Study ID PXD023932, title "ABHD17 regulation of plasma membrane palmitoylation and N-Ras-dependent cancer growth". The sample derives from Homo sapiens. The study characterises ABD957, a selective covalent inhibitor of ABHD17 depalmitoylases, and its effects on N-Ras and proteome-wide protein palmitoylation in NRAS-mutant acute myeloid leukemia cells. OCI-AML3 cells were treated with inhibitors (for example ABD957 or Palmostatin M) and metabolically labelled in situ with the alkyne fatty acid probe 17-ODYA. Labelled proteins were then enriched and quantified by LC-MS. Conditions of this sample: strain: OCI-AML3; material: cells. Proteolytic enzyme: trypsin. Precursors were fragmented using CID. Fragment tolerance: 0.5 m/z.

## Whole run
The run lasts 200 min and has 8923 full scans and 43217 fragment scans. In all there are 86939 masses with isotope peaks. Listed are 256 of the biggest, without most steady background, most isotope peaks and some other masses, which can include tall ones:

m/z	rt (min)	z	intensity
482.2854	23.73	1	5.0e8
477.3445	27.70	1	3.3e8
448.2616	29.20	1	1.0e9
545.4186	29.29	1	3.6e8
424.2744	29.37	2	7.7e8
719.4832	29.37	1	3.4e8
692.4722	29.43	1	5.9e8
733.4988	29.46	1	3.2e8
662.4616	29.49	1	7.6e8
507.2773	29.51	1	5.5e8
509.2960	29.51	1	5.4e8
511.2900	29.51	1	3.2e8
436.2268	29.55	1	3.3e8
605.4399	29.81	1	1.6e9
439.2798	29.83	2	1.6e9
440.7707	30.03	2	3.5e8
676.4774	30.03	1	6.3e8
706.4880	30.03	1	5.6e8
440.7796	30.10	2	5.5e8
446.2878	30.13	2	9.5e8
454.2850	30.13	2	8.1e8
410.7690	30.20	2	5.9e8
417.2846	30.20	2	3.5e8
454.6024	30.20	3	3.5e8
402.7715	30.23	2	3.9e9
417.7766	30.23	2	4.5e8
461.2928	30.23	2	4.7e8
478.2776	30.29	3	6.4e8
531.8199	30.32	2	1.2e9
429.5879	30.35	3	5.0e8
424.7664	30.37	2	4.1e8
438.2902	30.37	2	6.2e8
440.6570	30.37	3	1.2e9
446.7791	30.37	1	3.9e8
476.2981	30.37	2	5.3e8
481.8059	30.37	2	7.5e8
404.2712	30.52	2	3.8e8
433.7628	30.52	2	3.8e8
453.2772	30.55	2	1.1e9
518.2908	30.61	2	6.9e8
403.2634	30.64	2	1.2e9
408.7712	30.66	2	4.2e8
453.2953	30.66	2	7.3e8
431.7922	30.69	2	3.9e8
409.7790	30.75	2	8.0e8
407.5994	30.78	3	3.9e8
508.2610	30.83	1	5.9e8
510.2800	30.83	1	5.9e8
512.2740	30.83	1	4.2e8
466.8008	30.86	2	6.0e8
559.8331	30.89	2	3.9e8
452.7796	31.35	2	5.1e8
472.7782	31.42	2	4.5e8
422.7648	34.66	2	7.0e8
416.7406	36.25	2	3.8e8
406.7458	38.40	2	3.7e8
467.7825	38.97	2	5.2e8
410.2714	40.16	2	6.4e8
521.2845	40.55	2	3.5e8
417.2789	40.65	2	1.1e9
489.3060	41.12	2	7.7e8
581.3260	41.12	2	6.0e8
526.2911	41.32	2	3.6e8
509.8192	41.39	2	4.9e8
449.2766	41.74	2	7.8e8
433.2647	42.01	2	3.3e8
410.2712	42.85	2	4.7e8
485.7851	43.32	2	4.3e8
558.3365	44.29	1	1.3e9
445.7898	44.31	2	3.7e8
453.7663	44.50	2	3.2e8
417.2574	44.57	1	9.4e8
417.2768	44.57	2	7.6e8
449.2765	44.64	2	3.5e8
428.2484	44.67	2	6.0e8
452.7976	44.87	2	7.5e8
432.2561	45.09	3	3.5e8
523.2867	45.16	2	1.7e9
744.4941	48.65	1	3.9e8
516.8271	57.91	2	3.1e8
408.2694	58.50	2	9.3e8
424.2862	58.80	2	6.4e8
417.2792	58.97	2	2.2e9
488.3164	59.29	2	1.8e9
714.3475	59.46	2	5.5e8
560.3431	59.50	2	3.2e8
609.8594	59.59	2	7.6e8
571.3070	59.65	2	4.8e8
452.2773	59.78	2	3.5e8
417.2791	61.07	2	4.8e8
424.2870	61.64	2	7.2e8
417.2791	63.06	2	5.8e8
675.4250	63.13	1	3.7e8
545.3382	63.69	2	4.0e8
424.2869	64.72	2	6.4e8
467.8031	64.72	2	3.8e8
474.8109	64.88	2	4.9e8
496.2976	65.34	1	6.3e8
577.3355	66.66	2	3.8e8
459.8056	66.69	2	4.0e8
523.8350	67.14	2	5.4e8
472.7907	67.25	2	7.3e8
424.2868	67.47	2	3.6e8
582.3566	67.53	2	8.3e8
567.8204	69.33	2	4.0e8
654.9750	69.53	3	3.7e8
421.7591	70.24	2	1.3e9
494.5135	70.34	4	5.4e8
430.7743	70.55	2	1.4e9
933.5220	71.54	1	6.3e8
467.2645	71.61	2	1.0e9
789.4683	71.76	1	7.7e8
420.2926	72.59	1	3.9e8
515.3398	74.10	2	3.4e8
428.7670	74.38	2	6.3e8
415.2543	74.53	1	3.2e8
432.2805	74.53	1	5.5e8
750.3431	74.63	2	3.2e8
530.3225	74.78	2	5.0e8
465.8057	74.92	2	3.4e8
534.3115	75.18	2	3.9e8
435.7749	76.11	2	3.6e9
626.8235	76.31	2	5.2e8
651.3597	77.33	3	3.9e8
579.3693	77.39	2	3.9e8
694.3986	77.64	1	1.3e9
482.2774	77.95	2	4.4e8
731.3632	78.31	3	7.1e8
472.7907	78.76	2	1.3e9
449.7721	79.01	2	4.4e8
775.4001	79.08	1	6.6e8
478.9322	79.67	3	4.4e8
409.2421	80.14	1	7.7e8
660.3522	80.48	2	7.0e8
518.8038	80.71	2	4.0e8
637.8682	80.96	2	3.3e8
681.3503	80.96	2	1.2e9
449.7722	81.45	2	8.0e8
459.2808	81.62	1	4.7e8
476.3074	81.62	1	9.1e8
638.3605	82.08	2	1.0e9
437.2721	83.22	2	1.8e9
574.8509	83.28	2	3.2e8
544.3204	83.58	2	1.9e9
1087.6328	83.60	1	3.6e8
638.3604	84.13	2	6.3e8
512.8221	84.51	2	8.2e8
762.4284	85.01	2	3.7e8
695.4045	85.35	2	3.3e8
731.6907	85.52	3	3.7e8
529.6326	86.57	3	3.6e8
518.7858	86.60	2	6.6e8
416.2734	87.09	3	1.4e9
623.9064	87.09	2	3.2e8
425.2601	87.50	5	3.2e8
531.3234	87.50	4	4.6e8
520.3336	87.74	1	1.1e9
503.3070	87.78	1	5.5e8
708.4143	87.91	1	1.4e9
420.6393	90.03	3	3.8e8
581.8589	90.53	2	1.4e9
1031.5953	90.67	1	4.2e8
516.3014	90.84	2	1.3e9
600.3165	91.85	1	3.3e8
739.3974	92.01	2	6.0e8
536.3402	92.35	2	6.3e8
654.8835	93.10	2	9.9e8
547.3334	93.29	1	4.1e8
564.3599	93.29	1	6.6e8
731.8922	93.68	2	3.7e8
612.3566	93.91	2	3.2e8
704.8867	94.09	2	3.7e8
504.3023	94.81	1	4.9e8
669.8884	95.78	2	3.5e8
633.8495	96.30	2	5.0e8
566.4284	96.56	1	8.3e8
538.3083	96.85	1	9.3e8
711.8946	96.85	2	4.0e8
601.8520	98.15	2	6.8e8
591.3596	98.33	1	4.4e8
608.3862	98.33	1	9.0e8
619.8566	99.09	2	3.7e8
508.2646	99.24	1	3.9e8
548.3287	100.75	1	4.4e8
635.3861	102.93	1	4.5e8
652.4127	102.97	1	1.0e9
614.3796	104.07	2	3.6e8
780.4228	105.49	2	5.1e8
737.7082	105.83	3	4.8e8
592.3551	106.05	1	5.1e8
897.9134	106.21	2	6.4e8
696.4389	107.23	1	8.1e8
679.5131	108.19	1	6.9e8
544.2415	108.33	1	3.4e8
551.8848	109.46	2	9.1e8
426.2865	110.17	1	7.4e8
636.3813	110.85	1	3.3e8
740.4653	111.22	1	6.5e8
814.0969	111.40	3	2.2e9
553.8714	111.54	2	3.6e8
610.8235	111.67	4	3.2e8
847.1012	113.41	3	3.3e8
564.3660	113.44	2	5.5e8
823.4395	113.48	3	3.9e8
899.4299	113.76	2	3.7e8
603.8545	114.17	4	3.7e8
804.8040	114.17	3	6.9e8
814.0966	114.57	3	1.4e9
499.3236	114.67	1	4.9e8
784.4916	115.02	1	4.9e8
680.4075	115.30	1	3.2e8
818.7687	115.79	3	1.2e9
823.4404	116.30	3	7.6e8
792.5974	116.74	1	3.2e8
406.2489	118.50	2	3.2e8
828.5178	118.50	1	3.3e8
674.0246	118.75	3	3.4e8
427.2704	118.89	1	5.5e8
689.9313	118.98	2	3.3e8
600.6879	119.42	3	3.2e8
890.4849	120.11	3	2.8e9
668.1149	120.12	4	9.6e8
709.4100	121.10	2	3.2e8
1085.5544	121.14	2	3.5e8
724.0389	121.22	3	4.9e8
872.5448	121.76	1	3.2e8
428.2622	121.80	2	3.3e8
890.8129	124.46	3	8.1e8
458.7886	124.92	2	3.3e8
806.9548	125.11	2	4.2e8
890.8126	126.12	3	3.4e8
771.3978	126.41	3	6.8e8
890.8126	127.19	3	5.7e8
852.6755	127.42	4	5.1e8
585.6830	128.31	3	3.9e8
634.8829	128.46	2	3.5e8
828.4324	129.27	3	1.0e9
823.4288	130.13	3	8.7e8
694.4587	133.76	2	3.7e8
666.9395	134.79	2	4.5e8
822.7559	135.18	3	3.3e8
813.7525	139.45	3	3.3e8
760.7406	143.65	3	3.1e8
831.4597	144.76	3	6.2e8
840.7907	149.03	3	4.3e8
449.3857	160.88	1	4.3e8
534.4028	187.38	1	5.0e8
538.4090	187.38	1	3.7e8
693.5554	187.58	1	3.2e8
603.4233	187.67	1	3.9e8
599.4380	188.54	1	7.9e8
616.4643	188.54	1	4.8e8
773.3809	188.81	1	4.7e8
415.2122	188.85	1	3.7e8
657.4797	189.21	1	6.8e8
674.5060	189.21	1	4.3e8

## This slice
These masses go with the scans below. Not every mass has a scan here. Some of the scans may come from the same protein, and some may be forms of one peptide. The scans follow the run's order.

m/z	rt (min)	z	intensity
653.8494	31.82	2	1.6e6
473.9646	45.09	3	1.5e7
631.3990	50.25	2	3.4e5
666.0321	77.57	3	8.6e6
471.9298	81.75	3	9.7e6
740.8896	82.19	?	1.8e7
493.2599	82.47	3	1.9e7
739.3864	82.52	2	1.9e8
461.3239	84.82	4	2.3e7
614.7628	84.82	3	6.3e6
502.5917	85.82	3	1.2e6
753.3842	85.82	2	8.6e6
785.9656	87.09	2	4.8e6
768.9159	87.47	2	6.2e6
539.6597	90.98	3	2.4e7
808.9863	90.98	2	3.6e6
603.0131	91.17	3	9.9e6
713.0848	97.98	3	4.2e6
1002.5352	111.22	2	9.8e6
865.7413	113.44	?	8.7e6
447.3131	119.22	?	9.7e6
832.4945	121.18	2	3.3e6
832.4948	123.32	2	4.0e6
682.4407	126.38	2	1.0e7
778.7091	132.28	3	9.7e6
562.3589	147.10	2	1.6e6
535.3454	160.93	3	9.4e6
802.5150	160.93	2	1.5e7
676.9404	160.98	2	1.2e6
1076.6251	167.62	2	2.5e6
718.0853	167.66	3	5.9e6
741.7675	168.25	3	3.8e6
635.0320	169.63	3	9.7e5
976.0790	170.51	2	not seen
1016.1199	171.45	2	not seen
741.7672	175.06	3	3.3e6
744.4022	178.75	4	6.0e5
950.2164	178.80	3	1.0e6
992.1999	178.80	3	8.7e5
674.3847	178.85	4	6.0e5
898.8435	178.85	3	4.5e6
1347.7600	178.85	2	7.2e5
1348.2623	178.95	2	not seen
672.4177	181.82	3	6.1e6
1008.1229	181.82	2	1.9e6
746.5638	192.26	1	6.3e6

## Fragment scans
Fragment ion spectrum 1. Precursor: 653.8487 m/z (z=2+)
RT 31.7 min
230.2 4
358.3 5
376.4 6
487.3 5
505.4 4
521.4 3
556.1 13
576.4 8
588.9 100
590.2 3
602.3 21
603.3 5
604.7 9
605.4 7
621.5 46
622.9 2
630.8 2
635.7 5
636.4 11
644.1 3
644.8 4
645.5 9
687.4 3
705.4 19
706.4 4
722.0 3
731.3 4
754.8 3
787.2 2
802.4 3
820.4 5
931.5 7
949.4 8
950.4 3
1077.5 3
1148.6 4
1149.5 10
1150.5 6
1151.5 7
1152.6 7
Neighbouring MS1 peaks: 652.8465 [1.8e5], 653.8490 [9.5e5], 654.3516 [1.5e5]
Possible sequences:
1. [TMT6plex]-QEDEAEK[TMT6plex] (99%)
Peak annotations:
y1 376.4
y2 505.4
y3 576.4
b3 602.3
b3 isotope 603.3
y4-H2O 687.4
y4 705.4
y4 isotope 706.4
b4 731.3
y5 820.4
y6 949.4
y6 isotope 950.4

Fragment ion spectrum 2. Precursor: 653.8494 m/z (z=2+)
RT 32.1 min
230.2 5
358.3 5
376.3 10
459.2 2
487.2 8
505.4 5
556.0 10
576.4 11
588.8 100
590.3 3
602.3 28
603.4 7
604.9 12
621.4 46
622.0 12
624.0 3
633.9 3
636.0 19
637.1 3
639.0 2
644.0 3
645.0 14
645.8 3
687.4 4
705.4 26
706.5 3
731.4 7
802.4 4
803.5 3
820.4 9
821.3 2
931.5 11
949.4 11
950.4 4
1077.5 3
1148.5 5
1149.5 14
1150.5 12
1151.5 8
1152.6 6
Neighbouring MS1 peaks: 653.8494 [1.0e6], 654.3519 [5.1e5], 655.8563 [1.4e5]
Same precursor as scan 1 and at about the same time. Recurring here: scan 1's b3, b4, y1, y2, y3, y4, y5 and y6.
Possible sequences:
1. [TMT6plex]-QEDEAEK[TMT6plex] (99%)
Peak annotations:
y1 376.3
a2 459.2
y2 505.4
y3 576.4
b3 602.3
b3 isotope 603.4
precursor-H2O++ 645.0
y4-H2O 687.4
y4 705.4
y4 isotope 706.5
b4 731.4
y5 820.4
y5 isotope 821.3
b6 931.5
y6 949.4
y6 isotope 950.4

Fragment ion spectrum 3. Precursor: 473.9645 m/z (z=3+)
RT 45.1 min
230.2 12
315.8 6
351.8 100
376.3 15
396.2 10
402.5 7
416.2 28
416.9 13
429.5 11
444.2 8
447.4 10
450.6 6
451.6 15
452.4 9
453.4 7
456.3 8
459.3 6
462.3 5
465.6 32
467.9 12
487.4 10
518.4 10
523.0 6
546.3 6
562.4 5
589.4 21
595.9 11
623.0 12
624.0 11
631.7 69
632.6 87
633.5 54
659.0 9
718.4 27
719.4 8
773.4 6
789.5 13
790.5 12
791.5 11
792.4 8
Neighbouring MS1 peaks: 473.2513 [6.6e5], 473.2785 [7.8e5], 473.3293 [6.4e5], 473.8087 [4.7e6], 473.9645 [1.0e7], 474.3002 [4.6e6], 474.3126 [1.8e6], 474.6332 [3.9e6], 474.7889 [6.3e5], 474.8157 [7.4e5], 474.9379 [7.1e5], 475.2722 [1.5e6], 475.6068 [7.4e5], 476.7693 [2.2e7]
Possible sequences:
1. [TMT6plex]-K[TMT6plex]DEAAAK[TMT6plex] (99%)
Peak annotations:
b2++ 351.8
y1 376.3
b3++ 416.2
y2-H2O 429.5
y2 447.4
b5++ 487.4
y3 518.4
b6++ 523.0
y4 589.4
y5 718.4
y5 isotope 719.4

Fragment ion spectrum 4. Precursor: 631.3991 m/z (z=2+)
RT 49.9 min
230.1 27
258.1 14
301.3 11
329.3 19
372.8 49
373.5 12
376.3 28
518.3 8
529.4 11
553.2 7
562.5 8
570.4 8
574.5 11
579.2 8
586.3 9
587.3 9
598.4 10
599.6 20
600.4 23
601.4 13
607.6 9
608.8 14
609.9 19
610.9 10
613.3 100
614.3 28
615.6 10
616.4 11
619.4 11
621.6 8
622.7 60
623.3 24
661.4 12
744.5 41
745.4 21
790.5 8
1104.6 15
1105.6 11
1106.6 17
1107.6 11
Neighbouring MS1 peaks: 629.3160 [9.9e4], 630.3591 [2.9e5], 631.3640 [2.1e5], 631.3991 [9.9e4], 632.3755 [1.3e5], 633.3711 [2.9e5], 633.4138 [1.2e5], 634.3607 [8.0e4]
Possible sequences:
1. NK[TMT6plex]EVSVK[TMT6plex] (85%)
2. something else (15%)
Peak annotations:
y1 376.3
y3 562.5
y6++ 574.5
precursor-H2O++ 622.7
y4 661.4
y5 790.5

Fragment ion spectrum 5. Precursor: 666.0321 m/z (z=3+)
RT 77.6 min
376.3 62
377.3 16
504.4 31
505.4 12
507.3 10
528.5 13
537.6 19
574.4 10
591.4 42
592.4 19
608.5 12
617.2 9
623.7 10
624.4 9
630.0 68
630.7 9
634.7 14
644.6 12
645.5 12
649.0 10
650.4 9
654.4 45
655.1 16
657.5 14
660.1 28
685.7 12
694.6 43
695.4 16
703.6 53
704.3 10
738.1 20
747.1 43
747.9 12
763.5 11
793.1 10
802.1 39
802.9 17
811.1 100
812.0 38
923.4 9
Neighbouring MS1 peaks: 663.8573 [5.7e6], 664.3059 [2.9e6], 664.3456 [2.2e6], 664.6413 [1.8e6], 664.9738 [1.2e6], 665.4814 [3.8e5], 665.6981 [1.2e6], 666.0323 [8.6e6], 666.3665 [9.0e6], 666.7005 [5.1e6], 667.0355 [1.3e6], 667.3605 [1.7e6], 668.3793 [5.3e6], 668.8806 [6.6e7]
Possible sequences:
1. K[TMT6plex]GDTVELTC[Carbamidomethyl]TASQK[TMT6plex] (60%)
2. [TMT6plex]-KGDTVELTC[Carbamidomethyl]TASQK[TMT6plex] (10%)
3. something else (30%)
Positional isomers that this scan does not fully resolve.
Peak annotations (best match):
y1 376.3
y1 isotope 377.3
y2 504.4
y2 isotope 505.4
b8-H2O++ 528.5
b8++ 537.6
y3-NH3 574.4
y3 591.4
y3 isotope 592.4
b9-H2O++ 608.5
y4-NH3 645.5
precursor-H2O+++ 660.1
b11-H2O++ 694.6
b11++ 703.6
b12++ 747.1
y5 763.5
b13-H2O++ 802.1
b13++ 811.1
y6 923.4

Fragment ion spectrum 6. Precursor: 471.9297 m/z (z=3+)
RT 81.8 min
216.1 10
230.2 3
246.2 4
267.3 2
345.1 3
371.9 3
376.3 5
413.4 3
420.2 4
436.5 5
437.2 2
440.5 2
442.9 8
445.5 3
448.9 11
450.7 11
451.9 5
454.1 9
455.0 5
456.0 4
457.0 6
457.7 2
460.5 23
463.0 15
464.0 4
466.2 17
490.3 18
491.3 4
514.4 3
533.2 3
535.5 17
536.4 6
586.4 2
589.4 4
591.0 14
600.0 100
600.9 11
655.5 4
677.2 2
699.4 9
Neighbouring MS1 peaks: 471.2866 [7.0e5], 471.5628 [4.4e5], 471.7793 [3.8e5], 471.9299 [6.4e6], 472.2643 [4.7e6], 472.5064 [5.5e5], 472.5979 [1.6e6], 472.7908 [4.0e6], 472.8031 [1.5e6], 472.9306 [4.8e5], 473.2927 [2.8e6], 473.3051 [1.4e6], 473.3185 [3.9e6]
Possible sequences:
1. SQEMVHLVNK[TMT6plex] (99%)
Peak annotations:
b2 216.1
b3 345.1
y1 376.3
b7++ 413.4
b8-H2O++ or b8-NH3++ 454.1
b8++ 463.0
precursor-H2O+++ 466.2
y2 490.3
y2 isotope 491.3
y7++ 535.5
y3 589.4
y8-H2O++ 591.0
y8++ 600.0

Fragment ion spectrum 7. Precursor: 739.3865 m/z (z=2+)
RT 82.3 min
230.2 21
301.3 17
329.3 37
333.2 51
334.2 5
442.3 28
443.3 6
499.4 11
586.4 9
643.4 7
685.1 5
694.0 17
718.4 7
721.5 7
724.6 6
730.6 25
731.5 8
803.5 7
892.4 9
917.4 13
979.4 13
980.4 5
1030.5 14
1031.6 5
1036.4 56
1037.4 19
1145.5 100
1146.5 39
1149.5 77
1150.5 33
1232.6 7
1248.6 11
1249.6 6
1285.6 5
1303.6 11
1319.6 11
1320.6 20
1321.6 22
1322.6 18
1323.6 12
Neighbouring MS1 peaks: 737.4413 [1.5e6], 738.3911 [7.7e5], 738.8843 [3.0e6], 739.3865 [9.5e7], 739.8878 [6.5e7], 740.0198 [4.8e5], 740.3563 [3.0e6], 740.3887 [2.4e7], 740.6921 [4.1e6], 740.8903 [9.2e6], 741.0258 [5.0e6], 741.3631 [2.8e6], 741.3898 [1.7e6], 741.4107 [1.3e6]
Possible sequences:
1. [TMT6plex]-VIGSGC[Carbamidomethyl]NLDSAR (99%)
Peak annotations:
a1 301.3
b1 329.3
y3 333.2
b2 442.3
b2 isotope 443.3
b3 499.4
b4 586.4
b5 643.4
precursor-H2O++ 730.6
b6 803.5
y8 892.4
b7 917.4
y9 979.4
y9 isotope 980.4
b8 1030.5
b8 isotope 1031.6
y10 1036.4
y10 isotope 1037.4
b9 1145.5
b9 isotope 1146.5
y11 1149.5
y11 isotope 1150.5
b10 1232.6
b11-H2O 1285.6
b11 1303.6

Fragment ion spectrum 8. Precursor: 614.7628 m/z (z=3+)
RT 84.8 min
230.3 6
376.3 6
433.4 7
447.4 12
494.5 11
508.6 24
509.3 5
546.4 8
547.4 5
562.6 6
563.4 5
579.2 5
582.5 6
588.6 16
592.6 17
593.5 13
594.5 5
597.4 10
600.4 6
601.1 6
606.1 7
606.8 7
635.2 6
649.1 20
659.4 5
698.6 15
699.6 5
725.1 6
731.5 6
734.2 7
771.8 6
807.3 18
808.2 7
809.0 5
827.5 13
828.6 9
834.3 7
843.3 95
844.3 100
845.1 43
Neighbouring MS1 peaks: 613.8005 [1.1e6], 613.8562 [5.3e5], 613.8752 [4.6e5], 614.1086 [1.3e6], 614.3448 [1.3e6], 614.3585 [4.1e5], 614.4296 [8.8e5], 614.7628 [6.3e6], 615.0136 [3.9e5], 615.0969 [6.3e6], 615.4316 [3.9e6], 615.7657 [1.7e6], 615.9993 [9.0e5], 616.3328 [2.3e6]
Possible sequences:
1. [TMT6plex]-AK[TMT6plex]K[TMT6plex]PALVAK[TMT6plex] (99%)
Peak annotations:
y1 376.3
y2 447.4
b3++ 508.6
y3 546.4
b5++ 592.6
b6++ 649.1
y4 659.4
b7++ 698.6
b8++ 734.2
y8++ 771.8
y6 827.5

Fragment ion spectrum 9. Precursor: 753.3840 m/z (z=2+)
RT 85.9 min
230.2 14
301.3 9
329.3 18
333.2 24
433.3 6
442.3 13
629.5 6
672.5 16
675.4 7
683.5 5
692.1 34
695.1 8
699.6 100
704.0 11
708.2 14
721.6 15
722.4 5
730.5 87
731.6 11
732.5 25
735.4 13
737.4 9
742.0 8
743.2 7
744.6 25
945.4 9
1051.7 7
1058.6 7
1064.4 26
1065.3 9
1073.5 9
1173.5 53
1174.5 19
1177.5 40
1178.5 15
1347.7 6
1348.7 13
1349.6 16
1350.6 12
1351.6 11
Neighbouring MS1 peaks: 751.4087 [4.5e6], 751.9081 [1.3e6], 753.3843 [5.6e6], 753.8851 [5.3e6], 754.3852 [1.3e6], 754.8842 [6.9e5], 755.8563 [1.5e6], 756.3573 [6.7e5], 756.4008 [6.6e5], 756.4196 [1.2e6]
Against scan 7, this peptide measures about 28.00 Da heavier. Shared peaks include that scan's b1, b2 and y3. Shifted by that mass: scan 7's b7 to 945.4, b8 to 1058.6, b9 to 1173.5, y10 to 1064.4, y11 to 1177.5.
Possible sequences:
1. [TMT6plex]-VIGS[Formyl]GC[Carbamidomethyl]NLDSAR (85%)
2. something else (15%)
Peak annotations:
a1 301.3
b1 329.3
y3 333.2
b2 442.3
y6 675.4
precursor-H2O++ 744.6
b7 945.4
b8 1058.6
y10 1064.4
y10 isotope 1065.3
b9 1173.5
b9 isotope 1174.5
y11 1177.5
y11 isotope 1178.5

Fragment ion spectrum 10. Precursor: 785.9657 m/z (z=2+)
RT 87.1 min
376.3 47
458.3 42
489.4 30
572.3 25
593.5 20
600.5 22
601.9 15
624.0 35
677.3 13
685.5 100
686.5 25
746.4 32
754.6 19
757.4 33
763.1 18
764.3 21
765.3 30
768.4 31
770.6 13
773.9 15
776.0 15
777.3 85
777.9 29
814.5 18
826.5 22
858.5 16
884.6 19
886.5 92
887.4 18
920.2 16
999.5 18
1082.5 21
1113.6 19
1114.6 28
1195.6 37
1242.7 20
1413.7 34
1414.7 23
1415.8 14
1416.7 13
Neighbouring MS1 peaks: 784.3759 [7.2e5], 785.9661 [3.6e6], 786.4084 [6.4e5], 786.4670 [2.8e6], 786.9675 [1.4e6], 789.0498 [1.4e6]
Possible sequences:
1. [TMT6plex]-VENGQEPVIK[TMT6plex] (99%)
Peak annotations:
y1 376.3
b2 458.3
y2 489.4
b3 572.3
y4 685.5
y4 isotope 686.5
b5 757.4
precursor-H2O++ 777.3
precursor-NH3++ 777.9
y5 814.5
b6 886.5
b6 isotope 887.4
y7 999.5
b8 1082.5
y8 1113.6
b9 1195.6
y9 1242.7

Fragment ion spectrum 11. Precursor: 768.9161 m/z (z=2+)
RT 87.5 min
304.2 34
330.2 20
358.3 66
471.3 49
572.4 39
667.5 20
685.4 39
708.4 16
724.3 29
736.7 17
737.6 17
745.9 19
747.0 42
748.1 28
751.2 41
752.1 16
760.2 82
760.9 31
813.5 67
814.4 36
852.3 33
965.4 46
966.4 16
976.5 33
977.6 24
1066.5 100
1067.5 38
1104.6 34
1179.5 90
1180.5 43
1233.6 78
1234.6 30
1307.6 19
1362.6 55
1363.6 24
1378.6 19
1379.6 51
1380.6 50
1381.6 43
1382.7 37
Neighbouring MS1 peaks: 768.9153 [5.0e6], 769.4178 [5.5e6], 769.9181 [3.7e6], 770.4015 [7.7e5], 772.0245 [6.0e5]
Possible sequences:
1. [TMT6plex]-QLTIQYQEER (99%)
Peak annotations:
y2 304.2
a1 330.2
b1 358.3
b2 471.3
b3 572.4
b4-H2O 667.5
b4 685.4
y5 724.3
precursor-H2O++ 760.2
b5 813.5
b5 isotope 814.4
y6 852.3
y7 965.4
y7 isotope 966.4
b6 976.5
b6 isotope 977.6
y8 1066.5
y8 isotope 1067.5
b7 1104.6
y9 1179.5
y9 isotope 1180.5
b8 1233.6
b8 isotope 1234.6
b9 1362.6
b9 isotope 1363.6

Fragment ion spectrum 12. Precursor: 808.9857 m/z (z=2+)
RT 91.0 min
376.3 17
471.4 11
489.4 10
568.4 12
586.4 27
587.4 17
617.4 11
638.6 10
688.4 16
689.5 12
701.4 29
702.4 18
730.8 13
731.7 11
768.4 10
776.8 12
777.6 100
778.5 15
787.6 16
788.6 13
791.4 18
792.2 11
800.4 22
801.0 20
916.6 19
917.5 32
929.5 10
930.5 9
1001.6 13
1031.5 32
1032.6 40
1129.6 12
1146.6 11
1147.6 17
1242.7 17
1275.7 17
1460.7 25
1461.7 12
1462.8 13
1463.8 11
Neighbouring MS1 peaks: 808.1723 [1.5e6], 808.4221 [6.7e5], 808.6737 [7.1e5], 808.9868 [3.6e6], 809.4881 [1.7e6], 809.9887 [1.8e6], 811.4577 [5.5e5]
Possible sequences:
1. LK[TMT6plex]DDEVAQLK[TMT6plex] (99%)
Peak annotations:
y1 376.3
b2 471.4
y2 489.4
b3-H2O 568.4
b3 586.4
y3 617.4
y4 688.4
b4 701.4
y5 787.6
y6 916.6
b6 929.5
y7 1031.5
y8-NH3 1129.6
y8 1146.6

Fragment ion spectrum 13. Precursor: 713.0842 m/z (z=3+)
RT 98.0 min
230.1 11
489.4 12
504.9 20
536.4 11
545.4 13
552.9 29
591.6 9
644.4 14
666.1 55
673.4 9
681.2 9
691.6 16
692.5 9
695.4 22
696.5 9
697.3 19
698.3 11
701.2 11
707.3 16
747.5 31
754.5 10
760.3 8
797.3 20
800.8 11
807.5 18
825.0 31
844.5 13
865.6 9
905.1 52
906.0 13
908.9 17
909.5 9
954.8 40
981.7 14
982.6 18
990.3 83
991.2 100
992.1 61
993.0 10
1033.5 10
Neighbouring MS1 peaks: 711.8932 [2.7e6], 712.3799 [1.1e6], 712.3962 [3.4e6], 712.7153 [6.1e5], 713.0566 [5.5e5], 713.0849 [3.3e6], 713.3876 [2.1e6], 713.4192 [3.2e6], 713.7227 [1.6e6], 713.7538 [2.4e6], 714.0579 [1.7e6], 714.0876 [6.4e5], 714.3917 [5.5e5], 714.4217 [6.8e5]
Possible sequences:
1. [TMT6plex]-VSEVYPEK[TMT6plex]EELK[TMT6plex] (99%)
Peak annotations:
y2 489.4
b3 545.4
y5++ 552.9
b4 644.4
y7++ 666.1
precursor-H2O+++ 707.3
y4 747.5
y9++ 797.3
b5 807.5
b10++ 825.0
y11++ 905.1
b7 1033.5

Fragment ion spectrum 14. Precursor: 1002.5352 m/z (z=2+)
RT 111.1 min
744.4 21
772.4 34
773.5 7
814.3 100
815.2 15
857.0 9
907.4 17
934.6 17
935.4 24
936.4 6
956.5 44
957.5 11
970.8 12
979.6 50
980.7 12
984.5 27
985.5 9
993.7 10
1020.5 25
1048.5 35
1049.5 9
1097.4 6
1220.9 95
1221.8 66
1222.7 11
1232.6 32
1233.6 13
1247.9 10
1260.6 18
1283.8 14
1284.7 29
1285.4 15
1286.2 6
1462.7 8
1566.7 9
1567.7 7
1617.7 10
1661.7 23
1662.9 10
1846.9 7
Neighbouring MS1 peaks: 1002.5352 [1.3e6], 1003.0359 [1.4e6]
Possible sequences:
1. [TMT6plex]-IAQS[Formyl]DYIPTQQDVLR (30%)
2. [TMT6plex]-IAQSDYIPT[Formyl]QQDVLR (5%)
3. something else (65%)
Positional isomers that this scan does not fully resolve.
Peak annotations (best match):
a5 744.4
b5 772.4
b5 isotope 773.5
a6 907.4
b6 935.4
b6 isotope 936.4
y8 956.5
y8 isotope 957.5
precursor-H2O++ 993.7
a7 1020.5
b7 1048.5
b7 isotope 1049.5
y10 1232.6
y10 isotope 1233.6
y12 1462.7
b12 1617.7
y14 1661.7
y14 isotope 1662.9

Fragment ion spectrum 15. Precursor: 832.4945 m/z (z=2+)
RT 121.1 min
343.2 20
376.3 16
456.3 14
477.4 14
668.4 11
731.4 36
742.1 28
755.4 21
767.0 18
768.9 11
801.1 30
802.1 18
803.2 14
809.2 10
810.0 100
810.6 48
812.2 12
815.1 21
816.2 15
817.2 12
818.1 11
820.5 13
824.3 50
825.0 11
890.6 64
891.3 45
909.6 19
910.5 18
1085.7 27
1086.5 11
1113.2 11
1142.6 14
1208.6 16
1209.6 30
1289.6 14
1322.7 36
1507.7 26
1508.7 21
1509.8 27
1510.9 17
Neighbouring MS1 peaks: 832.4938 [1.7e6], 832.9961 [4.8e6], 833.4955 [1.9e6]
Possible sequences:
1. [TMT6plex]-ILGNQGS[Formyl]FLTK[TMT6plex] (85%)
2. something else (15%)
Peak annotations:
b1 343.2
y1 376.3
b2 456.3
y2 477.4
b5 755.4
y6 909.6
y9 1208.6

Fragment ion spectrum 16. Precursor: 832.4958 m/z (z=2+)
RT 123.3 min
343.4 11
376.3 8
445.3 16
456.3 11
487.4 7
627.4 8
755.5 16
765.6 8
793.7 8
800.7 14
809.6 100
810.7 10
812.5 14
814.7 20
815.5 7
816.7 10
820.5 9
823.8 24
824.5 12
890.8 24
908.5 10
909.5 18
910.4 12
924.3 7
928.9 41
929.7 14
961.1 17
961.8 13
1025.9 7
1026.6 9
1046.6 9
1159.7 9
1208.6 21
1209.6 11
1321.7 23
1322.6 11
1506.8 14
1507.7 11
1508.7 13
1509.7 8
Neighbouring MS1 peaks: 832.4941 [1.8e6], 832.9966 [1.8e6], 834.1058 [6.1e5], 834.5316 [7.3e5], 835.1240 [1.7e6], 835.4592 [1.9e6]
Same precursor as scan 15, but 2 min later. A modification may sit on another residue here, which would move the fragments between the two sites. Recurring here: that scan's b1, b2, b5, y1, y6 and y9.
Possible sequences:
1. [TMT6plex]-ILGNQGSFLT[Formyl]K[TMT6plex] (90%)
Peak annotations:
b1 343.4
y1 376.3
b2 456.3
y2-H2O 487.4
b4 627.4
b5 755.5
y4 765.6
b6 812.5
precursor-H2O++ 823.8
precursor-NH3++ 824.5
y6 909.5
y6 isotope 910.4
b8 1046.6
b9 1159.7
y9 1208.6
y9 isotope 1209.6
y10 1321.7
y10 isotope 1322.6

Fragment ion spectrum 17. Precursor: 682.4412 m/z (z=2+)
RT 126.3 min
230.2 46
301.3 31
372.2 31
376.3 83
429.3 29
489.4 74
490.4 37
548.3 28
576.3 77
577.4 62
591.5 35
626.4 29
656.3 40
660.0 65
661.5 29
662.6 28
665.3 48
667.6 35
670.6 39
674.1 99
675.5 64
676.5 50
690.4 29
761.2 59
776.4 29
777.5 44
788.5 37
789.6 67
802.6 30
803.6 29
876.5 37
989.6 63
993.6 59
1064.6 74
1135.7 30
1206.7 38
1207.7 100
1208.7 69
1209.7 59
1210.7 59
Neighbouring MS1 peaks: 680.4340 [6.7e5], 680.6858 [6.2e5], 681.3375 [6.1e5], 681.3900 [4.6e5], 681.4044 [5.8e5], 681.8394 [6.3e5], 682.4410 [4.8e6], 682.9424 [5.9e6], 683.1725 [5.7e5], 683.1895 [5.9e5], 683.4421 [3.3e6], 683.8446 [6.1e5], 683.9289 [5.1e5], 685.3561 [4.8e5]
Possible sequences:
1. [TMT6plex]-AAGFISVLK[TMT6plex] (99%)
Peak annotations:
b1 301.3
b2 372.2
y1 376.3
b3 429.3
y2 489.4
a4 548.3
b4 576.3
a5 661.5
y4 675.5
b6 776.4
y5 788.5

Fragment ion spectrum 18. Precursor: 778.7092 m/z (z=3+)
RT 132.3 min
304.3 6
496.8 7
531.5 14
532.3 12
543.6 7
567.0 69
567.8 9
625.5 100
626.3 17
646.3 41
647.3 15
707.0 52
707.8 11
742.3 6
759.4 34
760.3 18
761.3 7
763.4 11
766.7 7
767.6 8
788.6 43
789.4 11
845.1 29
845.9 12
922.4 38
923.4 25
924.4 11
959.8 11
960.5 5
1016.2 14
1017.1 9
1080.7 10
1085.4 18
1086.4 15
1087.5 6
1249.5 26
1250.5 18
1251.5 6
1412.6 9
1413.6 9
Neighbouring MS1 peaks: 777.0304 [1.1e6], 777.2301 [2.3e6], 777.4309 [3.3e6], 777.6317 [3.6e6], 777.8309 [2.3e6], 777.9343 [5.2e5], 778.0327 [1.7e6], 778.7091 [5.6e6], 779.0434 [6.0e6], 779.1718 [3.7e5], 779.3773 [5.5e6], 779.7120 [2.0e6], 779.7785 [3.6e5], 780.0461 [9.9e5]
Possible sequences:
1. [TMT6plex]-EYQLNDS[Formyl]AAYYLNDLER (35%)
2. something else (65%)
Peak annotations:
y2 304.3
b6++ 496.8
y8++ 543.6
b9++ 625.5
y5 646.3
y5 isotope 647.3
b10++ 707.0
y6-NH3 742.3
y6 759.4
y6 isotope 760.3
b4 763.4
b11++ 788.6
b12++ 845.1
y7 922.4
y7 isotope 923.4
b14++ 959.8
b15++ 1016.2
b16++ 1080.7
y8 1085.4
y8 isotope 1086.4
b9 1249.5
b9 isotope 1250.5
b10 1412.6
b10 isotope 1413.6

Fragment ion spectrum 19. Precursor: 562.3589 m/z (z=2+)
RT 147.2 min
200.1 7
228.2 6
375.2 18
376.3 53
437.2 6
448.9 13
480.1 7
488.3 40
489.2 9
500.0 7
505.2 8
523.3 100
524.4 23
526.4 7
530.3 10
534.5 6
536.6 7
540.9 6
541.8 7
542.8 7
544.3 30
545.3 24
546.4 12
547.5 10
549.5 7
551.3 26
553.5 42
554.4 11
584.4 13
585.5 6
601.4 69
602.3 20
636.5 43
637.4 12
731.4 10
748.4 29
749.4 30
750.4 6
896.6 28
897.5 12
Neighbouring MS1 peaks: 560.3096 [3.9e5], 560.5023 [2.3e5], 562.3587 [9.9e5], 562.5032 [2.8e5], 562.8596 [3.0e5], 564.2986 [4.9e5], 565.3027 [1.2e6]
Possible sequences:
1. NIFLLFK[TMT6plex] (99%)
Peak annotations:
a2 200.1
b2 228.2
b3 375.2
y1 376.3
y5++ 448.9
b4 488.3
b4 isotope 489.2
y6++ or y2-H2O 505.2
y2 523.3
y2 isotope 524.4
precursor-H2O++ 553.5
b5-NH3 584.4
b5-NH3 isotope 585.5
b5 601.4
b5 isotope 602.3
y3 636.5
y3 isotope 637.4
b6-NH3 731.4
b6 748.4
y4 749.4
y4 isotope 750.4
y5 896.6
y5 isotope 897.5

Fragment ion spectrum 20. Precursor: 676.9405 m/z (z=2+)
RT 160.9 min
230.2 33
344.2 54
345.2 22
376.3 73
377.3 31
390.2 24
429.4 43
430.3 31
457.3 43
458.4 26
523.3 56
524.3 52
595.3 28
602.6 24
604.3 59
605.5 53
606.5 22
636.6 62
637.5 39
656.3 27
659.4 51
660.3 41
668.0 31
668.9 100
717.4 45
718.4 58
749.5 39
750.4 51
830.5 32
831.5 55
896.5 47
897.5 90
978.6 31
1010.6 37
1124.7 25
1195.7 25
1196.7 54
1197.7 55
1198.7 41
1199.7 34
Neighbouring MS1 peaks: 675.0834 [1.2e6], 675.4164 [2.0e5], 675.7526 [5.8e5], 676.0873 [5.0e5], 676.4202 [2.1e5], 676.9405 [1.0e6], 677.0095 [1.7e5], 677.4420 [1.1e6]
Against scan 19, the neutral mass is about 229.16 Da heavier. The peaks in common include scan 19's y1, y2, y4 and y5. Moved by the same mass: scan 19's b2 to 457.3, b3 to 604.3, b4 to 717.4, b5 to 830.5.
Possible sequences:
1. [TMT6plex]-NIFLLFK[TMT6plex] (99%)
Peak annotations:
b1 344.2
y1 376.3
a2 429.4
b2 457.3
y2 523.3
b3 604.3
precursor-H2O++ 668.0
b4 717.4
y4 749.5
b5 830.5
y5 896.5

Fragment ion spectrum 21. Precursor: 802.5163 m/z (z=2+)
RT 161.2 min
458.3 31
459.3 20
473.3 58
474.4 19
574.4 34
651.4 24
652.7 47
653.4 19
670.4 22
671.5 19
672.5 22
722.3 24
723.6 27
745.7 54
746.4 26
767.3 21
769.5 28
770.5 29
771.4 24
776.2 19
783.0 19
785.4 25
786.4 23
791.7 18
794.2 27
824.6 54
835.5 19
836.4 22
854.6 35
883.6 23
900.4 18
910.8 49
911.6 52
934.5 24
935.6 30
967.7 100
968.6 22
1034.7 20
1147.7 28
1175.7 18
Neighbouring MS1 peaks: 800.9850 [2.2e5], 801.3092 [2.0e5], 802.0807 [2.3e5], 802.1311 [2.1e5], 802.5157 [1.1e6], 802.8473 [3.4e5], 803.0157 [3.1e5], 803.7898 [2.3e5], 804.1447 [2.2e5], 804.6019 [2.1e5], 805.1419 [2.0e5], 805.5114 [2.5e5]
Possible sequences:
1. [TMT6plex]-IDIVVLAFQK[TMT6plex] (95%)
Peak annotations:
b2 458.3
y8++ 574.4
y3 651.4
b4 670.4
y4 722.3
b5 769.5
y5 835.5
y6 934.5
b7-H2O 935.6

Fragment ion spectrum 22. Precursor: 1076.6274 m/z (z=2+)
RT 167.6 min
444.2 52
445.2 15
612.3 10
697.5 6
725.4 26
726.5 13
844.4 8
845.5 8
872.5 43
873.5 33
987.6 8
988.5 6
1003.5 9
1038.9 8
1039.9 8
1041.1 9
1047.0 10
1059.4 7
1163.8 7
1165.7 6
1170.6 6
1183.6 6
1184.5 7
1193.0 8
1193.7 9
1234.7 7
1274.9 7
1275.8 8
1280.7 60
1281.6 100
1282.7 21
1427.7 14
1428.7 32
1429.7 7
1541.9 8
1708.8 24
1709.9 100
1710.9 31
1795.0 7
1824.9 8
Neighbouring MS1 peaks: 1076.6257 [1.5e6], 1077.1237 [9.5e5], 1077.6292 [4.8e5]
Possible sequences:
1. [TMT6plex]-VDPALFPPVPLFTAVPSR (90%)
Peak annotations:
b2 444.2
b2 isotope 445.2
b4 612.3
a5 697.5
b5 725.4
b5 isotope 726.5
a6 844.4
b6 872.5
y9 987.6
y9 isotope 988.5
y11 1183.6
a10 1234.7
y12 1280.7
y13 1427.7
y16 1708.8

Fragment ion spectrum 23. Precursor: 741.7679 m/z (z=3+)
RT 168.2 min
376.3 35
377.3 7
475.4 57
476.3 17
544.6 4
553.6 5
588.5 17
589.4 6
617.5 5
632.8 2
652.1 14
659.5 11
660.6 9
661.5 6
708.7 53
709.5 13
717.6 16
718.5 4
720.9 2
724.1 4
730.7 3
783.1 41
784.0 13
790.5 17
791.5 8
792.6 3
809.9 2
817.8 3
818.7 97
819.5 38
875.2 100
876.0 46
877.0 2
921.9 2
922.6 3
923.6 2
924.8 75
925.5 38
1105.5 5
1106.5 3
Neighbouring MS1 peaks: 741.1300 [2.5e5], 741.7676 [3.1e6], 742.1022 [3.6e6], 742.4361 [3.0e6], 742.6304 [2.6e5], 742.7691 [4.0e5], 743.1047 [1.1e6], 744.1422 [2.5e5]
Possible sequences:
1. [TMT6plex]-AVVYS[Formyl]NTIQSIMAIVK[TMT6plex] (25%)
2. [TMT6plex]-AVVYSNT[Formyl]IQSIMAIVK[TMT6plex] (10%)
3. something else (65%)
Positional isomers that this scan does not fully resolve.
Peak annotations (best match):
y1 376.3
y1 isotope 377.3
y2 475.4
y2 isotope 476.3
y3 588.5
y3 isotope 589.4
b9++ 617.5
b10-H2O++ 652.1
y4 659.5
b11-H2O++ 708.7
b11++ 717.6
y11++ 724.1
b12++ 783.1
y5 790.5
y5 isotope 791.5
b13++ 818.7
b14++ 875.2
b15++ 924.8
b8 1105.5
b8 isotope 1106.5

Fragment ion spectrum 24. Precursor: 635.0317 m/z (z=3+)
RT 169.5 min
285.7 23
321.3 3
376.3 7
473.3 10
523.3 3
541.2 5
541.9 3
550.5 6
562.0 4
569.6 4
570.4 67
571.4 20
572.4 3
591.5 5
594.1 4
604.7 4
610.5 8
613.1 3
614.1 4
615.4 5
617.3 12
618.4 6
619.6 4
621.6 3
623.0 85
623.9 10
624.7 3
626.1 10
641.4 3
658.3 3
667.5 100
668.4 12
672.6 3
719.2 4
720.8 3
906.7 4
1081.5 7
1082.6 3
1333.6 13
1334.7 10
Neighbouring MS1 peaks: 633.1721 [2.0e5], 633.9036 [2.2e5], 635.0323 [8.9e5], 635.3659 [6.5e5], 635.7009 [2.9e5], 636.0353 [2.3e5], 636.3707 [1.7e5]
Possible sequences:
1. [TMT6plex]-VFLDFFTYAPPK[TMT6plex] (90%)
Peak annotations:
y3++ 285.7
y4++ 321.3
y1 376.3
y2 473.3
b7-H2O++ 541.2
b7++ 550.5
y3 570.4
y8-H2O++ 591.5
b8-H2O++ 623.0
y4 641.4
b9++ 667.5
b9 1333.6
b9 isotope 1334.7

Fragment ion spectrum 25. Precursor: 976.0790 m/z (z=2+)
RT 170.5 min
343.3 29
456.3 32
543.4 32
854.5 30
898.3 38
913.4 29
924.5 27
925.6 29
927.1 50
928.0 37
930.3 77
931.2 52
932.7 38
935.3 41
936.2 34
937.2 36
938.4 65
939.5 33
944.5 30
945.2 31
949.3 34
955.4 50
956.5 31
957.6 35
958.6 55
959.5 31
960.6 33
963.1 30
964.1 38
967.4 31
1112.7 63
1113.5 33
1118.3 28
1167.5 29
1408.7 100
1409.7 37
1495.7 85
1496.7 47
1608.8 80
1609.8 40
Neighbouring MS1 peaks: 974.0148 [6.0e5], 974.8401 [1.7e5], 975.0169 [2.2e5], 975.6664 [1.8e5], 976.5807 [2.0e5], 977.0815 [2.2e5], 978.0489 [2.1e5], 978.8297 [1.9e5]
Possible sequences:
1. [TMT6plex]-IISPTLLAEYAYVLR (99%)
Peak annotations:
b1 343.3
b2 456.3
b3 543.4
b6 854.5
y7 913.4
b9 1167.5
y12 1408.7
y12 isotope 1409.7
y13 1495.7
y13 isotope 1496.7
y14 1608.8
y14 isotope 1609.8

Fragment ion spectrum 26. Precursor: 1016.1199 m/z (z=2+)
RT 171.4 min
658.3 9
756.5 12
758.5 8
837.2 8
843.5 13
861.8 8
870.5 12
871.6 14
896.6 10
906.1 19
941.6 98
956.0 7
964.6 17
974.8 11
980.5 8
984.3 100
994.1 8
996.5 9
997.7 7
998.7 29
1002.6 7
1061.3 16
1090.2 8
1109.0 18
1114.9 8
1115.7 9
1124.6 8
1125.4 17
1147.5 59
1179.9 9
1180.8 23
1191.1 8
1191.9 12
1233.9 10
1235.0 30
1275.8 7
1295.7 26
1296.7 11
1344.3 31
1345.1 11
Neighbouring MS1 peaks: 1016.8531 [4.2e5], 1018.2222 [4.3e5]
Possible sequences:
1. [TMT6plex]-SALASVIM[Oxidation]GLSPILGK[TMT6plex] (90%)
Peak annotations:
y5 756.5
b6 758.5
y6 843.5
b7 871.6
b11 1275.8

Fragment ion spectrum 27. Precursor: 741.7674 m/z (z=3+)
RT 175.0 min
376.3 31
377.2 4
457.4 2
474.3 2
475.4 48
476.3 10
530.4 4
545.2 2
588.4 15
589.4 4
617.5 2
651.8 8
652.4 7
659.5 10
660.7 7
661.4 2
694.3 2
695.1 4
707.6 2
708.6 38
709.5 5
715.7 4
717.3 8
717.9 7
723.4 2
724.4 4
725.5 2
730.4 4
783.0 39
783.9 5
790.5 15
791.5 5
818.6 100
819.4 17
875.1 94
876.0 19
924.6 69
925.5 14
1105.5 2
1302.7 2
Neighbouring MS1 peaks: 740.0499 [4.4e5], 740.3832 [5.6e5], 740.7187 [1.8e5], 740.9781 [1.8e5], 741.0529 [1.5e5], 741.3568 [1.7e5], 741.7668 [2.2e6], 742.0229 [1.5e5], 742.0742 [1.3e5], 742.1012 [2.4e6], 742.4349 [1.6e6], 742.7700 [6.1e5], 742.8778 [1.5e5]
Possible sequences:
1. [TMT6plex]-AVVYS[Formyl]NTIQSIMAIVK[TMT6plex] (25%)
2. [TMT6plex]-AVVYSNT[Formyl]IQSIMAIVK[TMT6plex] (10%)
3. something else (65%)
Positional isomers that this scan does not fully resolve.
Peak annotations (best match):
y1 376.3
y1 isotope 377.2
y2-H2O 457.4
y2 475.4
y2 isotope 476.3
y3 588.4
y3 isotope 589.4
b9++ 617.5
b10-H2O++ 651.8
y4 659.5
b11-H2O++ 708.6
b12++ 783.0
y5 790.5
y5 isotope 791.5
b13++ 818.6
b14++ 875.1
b15++ 924.6
b8 1105.5
b10-H2O 1302.7

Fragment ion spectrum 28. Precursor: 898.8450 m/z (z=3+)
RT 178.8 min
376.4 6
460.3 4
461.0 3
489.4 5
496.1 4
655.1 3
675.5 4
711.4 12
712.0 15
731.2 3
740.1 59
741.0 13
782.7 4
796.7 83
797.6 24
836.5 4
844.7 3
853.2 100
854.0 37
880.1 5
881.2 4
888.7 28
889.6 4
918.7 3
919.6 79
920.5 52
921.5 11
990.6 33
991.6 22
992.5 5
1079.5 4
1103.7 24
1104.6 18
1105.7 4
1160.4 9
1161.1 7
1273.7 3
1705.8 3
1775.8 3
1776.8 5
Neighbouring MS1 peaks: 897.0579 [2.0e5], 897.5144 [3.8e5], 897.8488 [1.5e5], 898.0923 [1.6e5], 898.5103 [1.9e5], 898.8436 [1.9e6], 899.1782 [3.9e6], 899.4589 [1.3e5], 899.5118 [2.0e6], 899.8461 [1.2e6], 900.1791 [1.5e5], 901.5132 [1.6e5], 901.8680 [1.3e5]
Possible sequences:
1. [TMT6plex]-YC[Carbamidomethyl]IGLNETQLGIIAPFWLK[TMT6plex] (99%)
Peak annotations:
y1 376.4
y5++ 460.3
y2 489.4
y6++ 496.1
b9++ 655.1
y3 675.5
b10++ 711.4
b11++ 740.1
b12++ 796.7
b5 836.5
b13++ 853.2
b14++ 888.7
y5 919.6
y5 isotope 920.5
y6 990.6
y6 isotope 991.6
b7 1079.5
y7 1103.7
y7 isotope 1104.6
b18++ 1160.4
y9 1273.7

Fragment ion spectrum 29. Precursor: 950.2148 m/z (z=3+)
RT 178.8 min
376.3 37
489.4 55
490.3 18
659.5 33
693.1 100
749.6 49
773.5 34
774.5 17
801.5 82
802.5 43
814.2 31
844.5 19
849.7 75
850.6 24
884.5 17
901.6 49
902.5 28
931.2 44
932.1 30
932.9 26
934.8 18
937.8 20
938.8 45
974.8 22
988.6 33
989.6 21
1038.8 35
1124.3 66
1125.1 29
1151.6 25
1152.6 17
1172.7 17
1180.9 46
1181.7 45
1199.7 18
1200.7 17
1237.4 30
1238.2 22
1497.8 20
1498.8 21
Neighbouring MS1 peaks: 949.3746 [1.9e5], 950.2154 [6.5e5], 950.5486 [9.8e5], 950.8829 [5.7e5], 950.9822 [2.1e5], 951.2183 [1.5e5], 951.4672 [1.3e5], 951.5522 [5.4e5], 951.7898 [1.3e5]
Possible sequences:
1. [TMT6plex]-IITMLPTSINAIEAYSGANGILK[TMT6plex] (99%)
Peak annotations:
y1 376.3
y2 489.4
y2 isotope 490.3
y4 659.5
b11++ 693.1
b12++ 749.6
y5 773.5
y5 isotope 774.5
b5 801.5
b5 isotope 802.5
b13++ 814.2
y6 844.5
b14++ 849.7
y7-NH3 884.5
y7 901.6
y7 isotope 902.5
b15++ 931.2
b16++ 974.8
y8 988.6
y8 isotope 989.6
b18++ 1038.8
b20++ 1124.3
y9 1151.6
y9 isotope 1152.6
b21++ 1180.9
b9 1199.7
b22++ 1237.4
b12 1497.8
b12 isotope 1498.8

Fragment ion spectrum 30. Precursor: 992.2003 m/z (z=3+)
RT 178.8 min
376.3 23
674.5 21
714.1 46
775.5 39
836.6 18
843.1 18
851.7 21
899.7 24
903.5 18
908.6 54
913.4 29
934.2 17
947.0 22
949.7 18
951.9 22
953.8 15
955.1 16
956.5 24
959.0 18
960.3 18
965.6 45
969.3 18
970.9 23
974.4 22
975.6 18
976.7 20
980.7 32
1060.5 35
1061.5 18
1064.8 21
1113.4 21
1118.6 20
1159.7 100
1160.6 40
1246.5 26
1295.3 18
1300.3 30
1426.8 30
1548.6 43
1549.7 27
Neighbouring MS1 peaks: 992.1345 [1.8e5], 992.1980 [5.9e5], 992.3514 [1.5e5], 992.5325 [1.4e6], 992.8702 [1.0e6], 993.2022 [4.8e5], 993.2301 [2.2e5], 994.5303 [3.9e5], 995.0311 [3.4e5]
Possible sequences:
1. [TMT6plex]-YGSYNVFWTSNPGLPLLTEMVK[TMT6plex] (90%)
Peak annotations:
y1 376.3
b9++ 674.5
y11++ 714.1
y5 836.6
b13-H2O++ 843.1
b13++ 851.7
b14++ 908.6
b6 913.4
b7 1060.5
b7 isotope 1061.5
y8 1159.7
y8 isotope 1160.6
b8 1246.5
b21++ 1300.3
y11 1426.8
b11 1548.6
b11 isotope 1549.7

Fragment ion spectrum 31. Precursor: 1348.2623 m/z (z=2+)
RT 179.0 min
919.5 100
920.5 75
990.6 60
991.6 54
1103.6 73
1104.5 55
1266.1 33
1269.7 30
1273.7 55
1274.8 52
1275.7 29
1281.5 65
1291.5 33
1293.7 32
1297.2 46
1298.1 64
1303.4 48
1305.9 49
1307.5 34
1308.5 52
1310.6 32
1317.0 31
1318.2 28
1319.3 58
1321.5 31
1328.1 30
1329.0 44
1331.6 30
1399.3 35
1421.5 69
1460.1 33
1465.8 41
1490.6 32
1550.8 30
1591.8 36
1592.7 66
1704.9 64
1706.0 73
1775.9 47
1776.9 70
Possible sequences:
1. [TMT6plex]-YC[Carbamidomethyl]IGLNETQLGIIAPFWLK[TMT6plex] via the M+1 peak (90%)
Peak annotations:
y5 919.5
y5 isotope 920.5
y6 990.6
y7 1103.6
y7 isotope 1104.5
y9 1273.7
y9 isotope 1274.8
b12 1591.8
b13 1704.9
b13 isotope 1706.0
b14 1775.9

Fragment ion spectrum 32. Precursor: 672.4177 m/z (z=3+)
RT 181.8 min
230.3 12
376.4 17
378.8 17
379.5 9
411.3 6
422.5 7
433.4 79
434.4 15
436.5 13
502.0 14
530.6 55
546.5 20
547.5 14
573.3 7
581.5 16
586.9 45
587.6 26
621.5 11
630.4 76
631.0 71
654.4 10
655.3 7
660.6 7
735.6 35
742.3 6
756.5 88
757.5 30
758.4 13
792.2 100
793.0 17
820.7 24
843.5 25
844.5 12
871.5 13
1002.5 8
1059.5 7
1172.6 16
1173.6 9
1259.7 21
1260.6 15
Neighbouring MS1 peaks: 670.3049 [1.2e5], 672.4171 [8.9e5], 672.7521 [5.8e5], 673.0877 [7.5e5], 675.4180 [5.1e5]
Relative to scan 26, this peptide measures about 15.99 Da lighter. Shared peaks include that scan's b7, y5 and y6. Shifted by that mass: scan 26's b11 to 1259.7.
Possible sequences:
1. [TMT6plex]-SALASVIMGLSPILGK[TMT6plex] (99%)
Peak annotations:
y1 376.4
y5++ 378.8
y6++ 422.5
y2 433.4
y2 isotope 434.4
b7++ 436.5
b8++ 502.0
b9++ 530.6
y3 546.5
y9++ 573.3
b10++ 586.9
b11-H2O++ 621.5
b11++ 630.4
b13++ 735.6
y5 756.5
y5 isotope 757.5
b14++ 792.2
b15++ 820.7
y6 843.5
y6 isotope 844.5
b7 871.5
b8 1002.5
b9 1059.5
b10 1172.6
b10 isotope 1173.6
b11 1259.7
b11 isotope 1260.6

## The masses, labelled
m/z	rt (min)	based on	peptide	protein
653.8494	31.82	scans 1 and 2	[TMT6plex]-QEDEAEK[TMT6plex]	SLC2A5 (or a close relative)
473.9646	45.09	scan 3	[TMT6plex]-K[TMT6plex]DEAAAK[TMT6plex]	SLC2A5
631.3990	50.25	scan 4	NK[TMT6plex]EVSVK[TMT6plex]	CD4
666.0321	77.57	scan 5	K[TMT6plex]GDTVELTC[Carbamidomethyl]TASQK[TMT6plex] (uncertain)	CD4, if the peptide is right
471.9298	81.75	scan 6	SQEMVHLVNK[TMT6plex]	CD44
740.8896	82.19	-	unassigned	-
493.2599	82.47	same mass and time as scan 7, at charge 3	[TMT6plex]-VIGSGC[Carbamidomethyl]NLDSAR	LDHB (or a close relative)
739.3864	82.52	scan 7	[TMT6plex]-VIGSGC[Carbamidomethyl]NLDSAR	LDHB (or a close relative)
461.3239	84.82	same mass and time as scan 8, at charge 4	[TMT6plex]-AK[TMT6plex]K[TMT6plex]PALVAK[TMT6plex]	EEF1D (or a close relative)
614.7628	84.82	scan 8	[TMT6plex]-AK[TMT6plex]K[TMT6plex]PALVAK[TMT6plex]	EEF1D (or a close relative)
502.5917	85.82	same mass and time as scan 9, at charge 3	[TMT6plex]-VIGS[Formyl]GC[Carbamidomethyl]NLDSAR	LDHB (or a close relative)
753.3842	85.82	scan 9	[TMT6plex]-VIGS[Formyl]GC[Carbamidomethyl]NLDSAR	LDHB (or a close relative)
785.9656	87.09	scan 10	[TMT6plex]-VENGQEPVIK[TMT6plex]	ADAR
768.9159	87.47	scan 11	[TMT6plex]-QLTIQYQEER	PTPN7
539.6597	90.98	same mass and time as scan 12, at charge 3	LK[TMT6plex]DDEVAQLK[TMT6plex]	LDHB
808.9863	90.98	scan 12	LK[TMT6plex]DDEVAQLK[TMT6plex]	LDHB
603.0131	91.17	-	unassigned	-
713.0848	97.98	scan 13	[TMT6plex]-VSEVYPEK[TMT6plex]EELK[TMT6plex]	SLC2A5
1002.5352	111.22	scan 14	[TMT6plex]-IAQS[Formyl]DYIPTQQDVLR (only a guess)	GNAI2, if the peptide is right
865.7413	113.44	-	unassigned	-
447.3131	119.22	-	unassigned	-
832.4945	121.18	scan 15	[TMT6plex]-ILGNQGS[Formyl]FLTK[TMT6plex]	CD4
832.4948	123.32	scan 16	[TMT6plex]-ILGNQGSFLT[Formyl]K[TMT6plex]	CD4
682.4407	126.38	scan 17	[TMT6plex]-AAGFISVLK[TMT6plex]	SLC2A5
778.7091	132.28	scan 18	[TMT6plex]-EYQLNDS[Formyl]AAYYLNDLER (only a guess)	GNAI2, if the peptide is right
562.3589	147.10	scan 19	NIFLLFK[TMT6plex]	ADAR
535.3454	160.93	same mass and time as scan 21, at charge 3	[TMT6plex]-IDIVVLAFQK[TMT6plex]	CD4
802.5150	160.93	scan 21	[TMT6plex]-IDIVVLAFQK[TMT6plex]	CD4
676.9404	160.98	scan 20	[TMT6plex]-NIFLLFK[TMT6plex]	ADAR
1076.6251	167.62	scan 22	[TMT6plex]-VDPALFPPVPLFTAVPSR	MOGS
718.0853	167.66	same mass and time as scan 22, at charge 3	[TMT6plex]-VDPALFPPVPLFTAVPSR	MOGS
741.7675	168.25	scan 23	[TMT6plex]-AVVYS[Formyl]NTIQSIMAIVK[TMT6plex] (only a guess)	GNAI2, if the peptide is right
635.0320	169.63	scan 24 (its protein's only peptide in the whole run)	[TMT6plex]-VFLDFFTYAPPK[TMT6plex]	PUM3 (rests on one peptide)
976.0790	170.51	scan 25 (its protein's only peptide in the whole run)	[TMT6plex]-IISPTLLAEYAYVLR	METTL1 (rests on one peptide)
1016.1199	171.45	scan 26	[TMT6plex]-SALASVIM[Oxidation]GLSPILGK[TMT6plex]	PPP2R1A
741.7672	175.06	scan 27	[TMT6plex]-AVVYS[Formyl]NTIQSIMAIVK[TMT6plex] (only a guess)	GNAI2, if the peptide is right
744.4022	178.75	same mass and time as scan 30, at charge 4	[TMT6plex]-YGSYNVFWTSNPGLPLLTEMVK[TMT6plex]	MOGS
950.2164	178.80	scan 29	[TMT6plex]-IITMLPTSINAIEAYSGANGILK[TMT6plex]	HIBADH
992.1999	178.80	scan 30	[TMT6plex]-YGSYNVFWTSNPGLPLLTEMVK[TMT6plex]	MOGS
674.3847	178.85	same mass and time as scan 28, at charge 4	[TMT6plex]-YC[Carbamidomethyl]IGLNETQLGIIAPFWLK[TMT6plex]	ECI1
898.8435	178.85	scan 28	[TMT6plex]-YC[Carbamidomethyl]IGLNETQLGIIAPFWLK[TMT6plex]	ECI1
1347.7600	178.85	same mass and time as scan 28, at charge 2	[TMT6plex]-YC[Carbamidomethyl]IGLNETQLGIIAPFWLK[TMT6plex]	ECI1
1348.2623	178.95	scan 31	[TMT6plex]-YC[Carbamidomethyl]IGLNETQLGIIAPFWLK[TMT6plex] via the M+1 peak	ECI1
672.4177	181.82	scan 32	[TMT6plex]-SALASVIMGLSPILGK[TMT6plex]	PPP2R1A
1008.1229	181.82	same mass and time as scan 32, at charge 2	[TMT6plex]-SALASVIMGLSPILGK[TMT6plex]	PPP2R1A
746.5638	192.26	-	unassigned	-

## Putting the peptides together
- Scans 1, 2, 3, 13 and 17: 4 peptides of Solute carrier family 2, facilitated glucose transporter member 5 (SLC2A5, P22732). These scans cover residues 225-231, 252-267 and 481-492 of its 501 residues. 1 of the peptides could also come from a close relative.
- Scans 4, 15, 16 and 21: 3 peptides of T-cell surface glycoprotein CD4 (CD4, P01730). These scans cover residues 61-71, 197-206 and 258-264 of its 458 residues. Scan 5 may belong here too.
- Scans 7, 9 and 12: 2 peptides of L-lactate dehydrogenase B chain (LDHB, P07195). These scans cover residues 159-170 and 309-318 of its 334 residues. 1 of the peptides could also come from a close relative.
- Scans 10, 19 and 20: 2 peptides of Double-stranded RNA-specific adenosine deaminase (ADAR, P55265). These scans cover residues 409-418 and 1160-1166 of its 1226 residues.
- Scans 22 and 30: 2 peptides of Mannosyl-oligosaccharide glucosidase (MOGS, Q13724). These scans cover residues 257-278 and 424-441 of its 837 residues.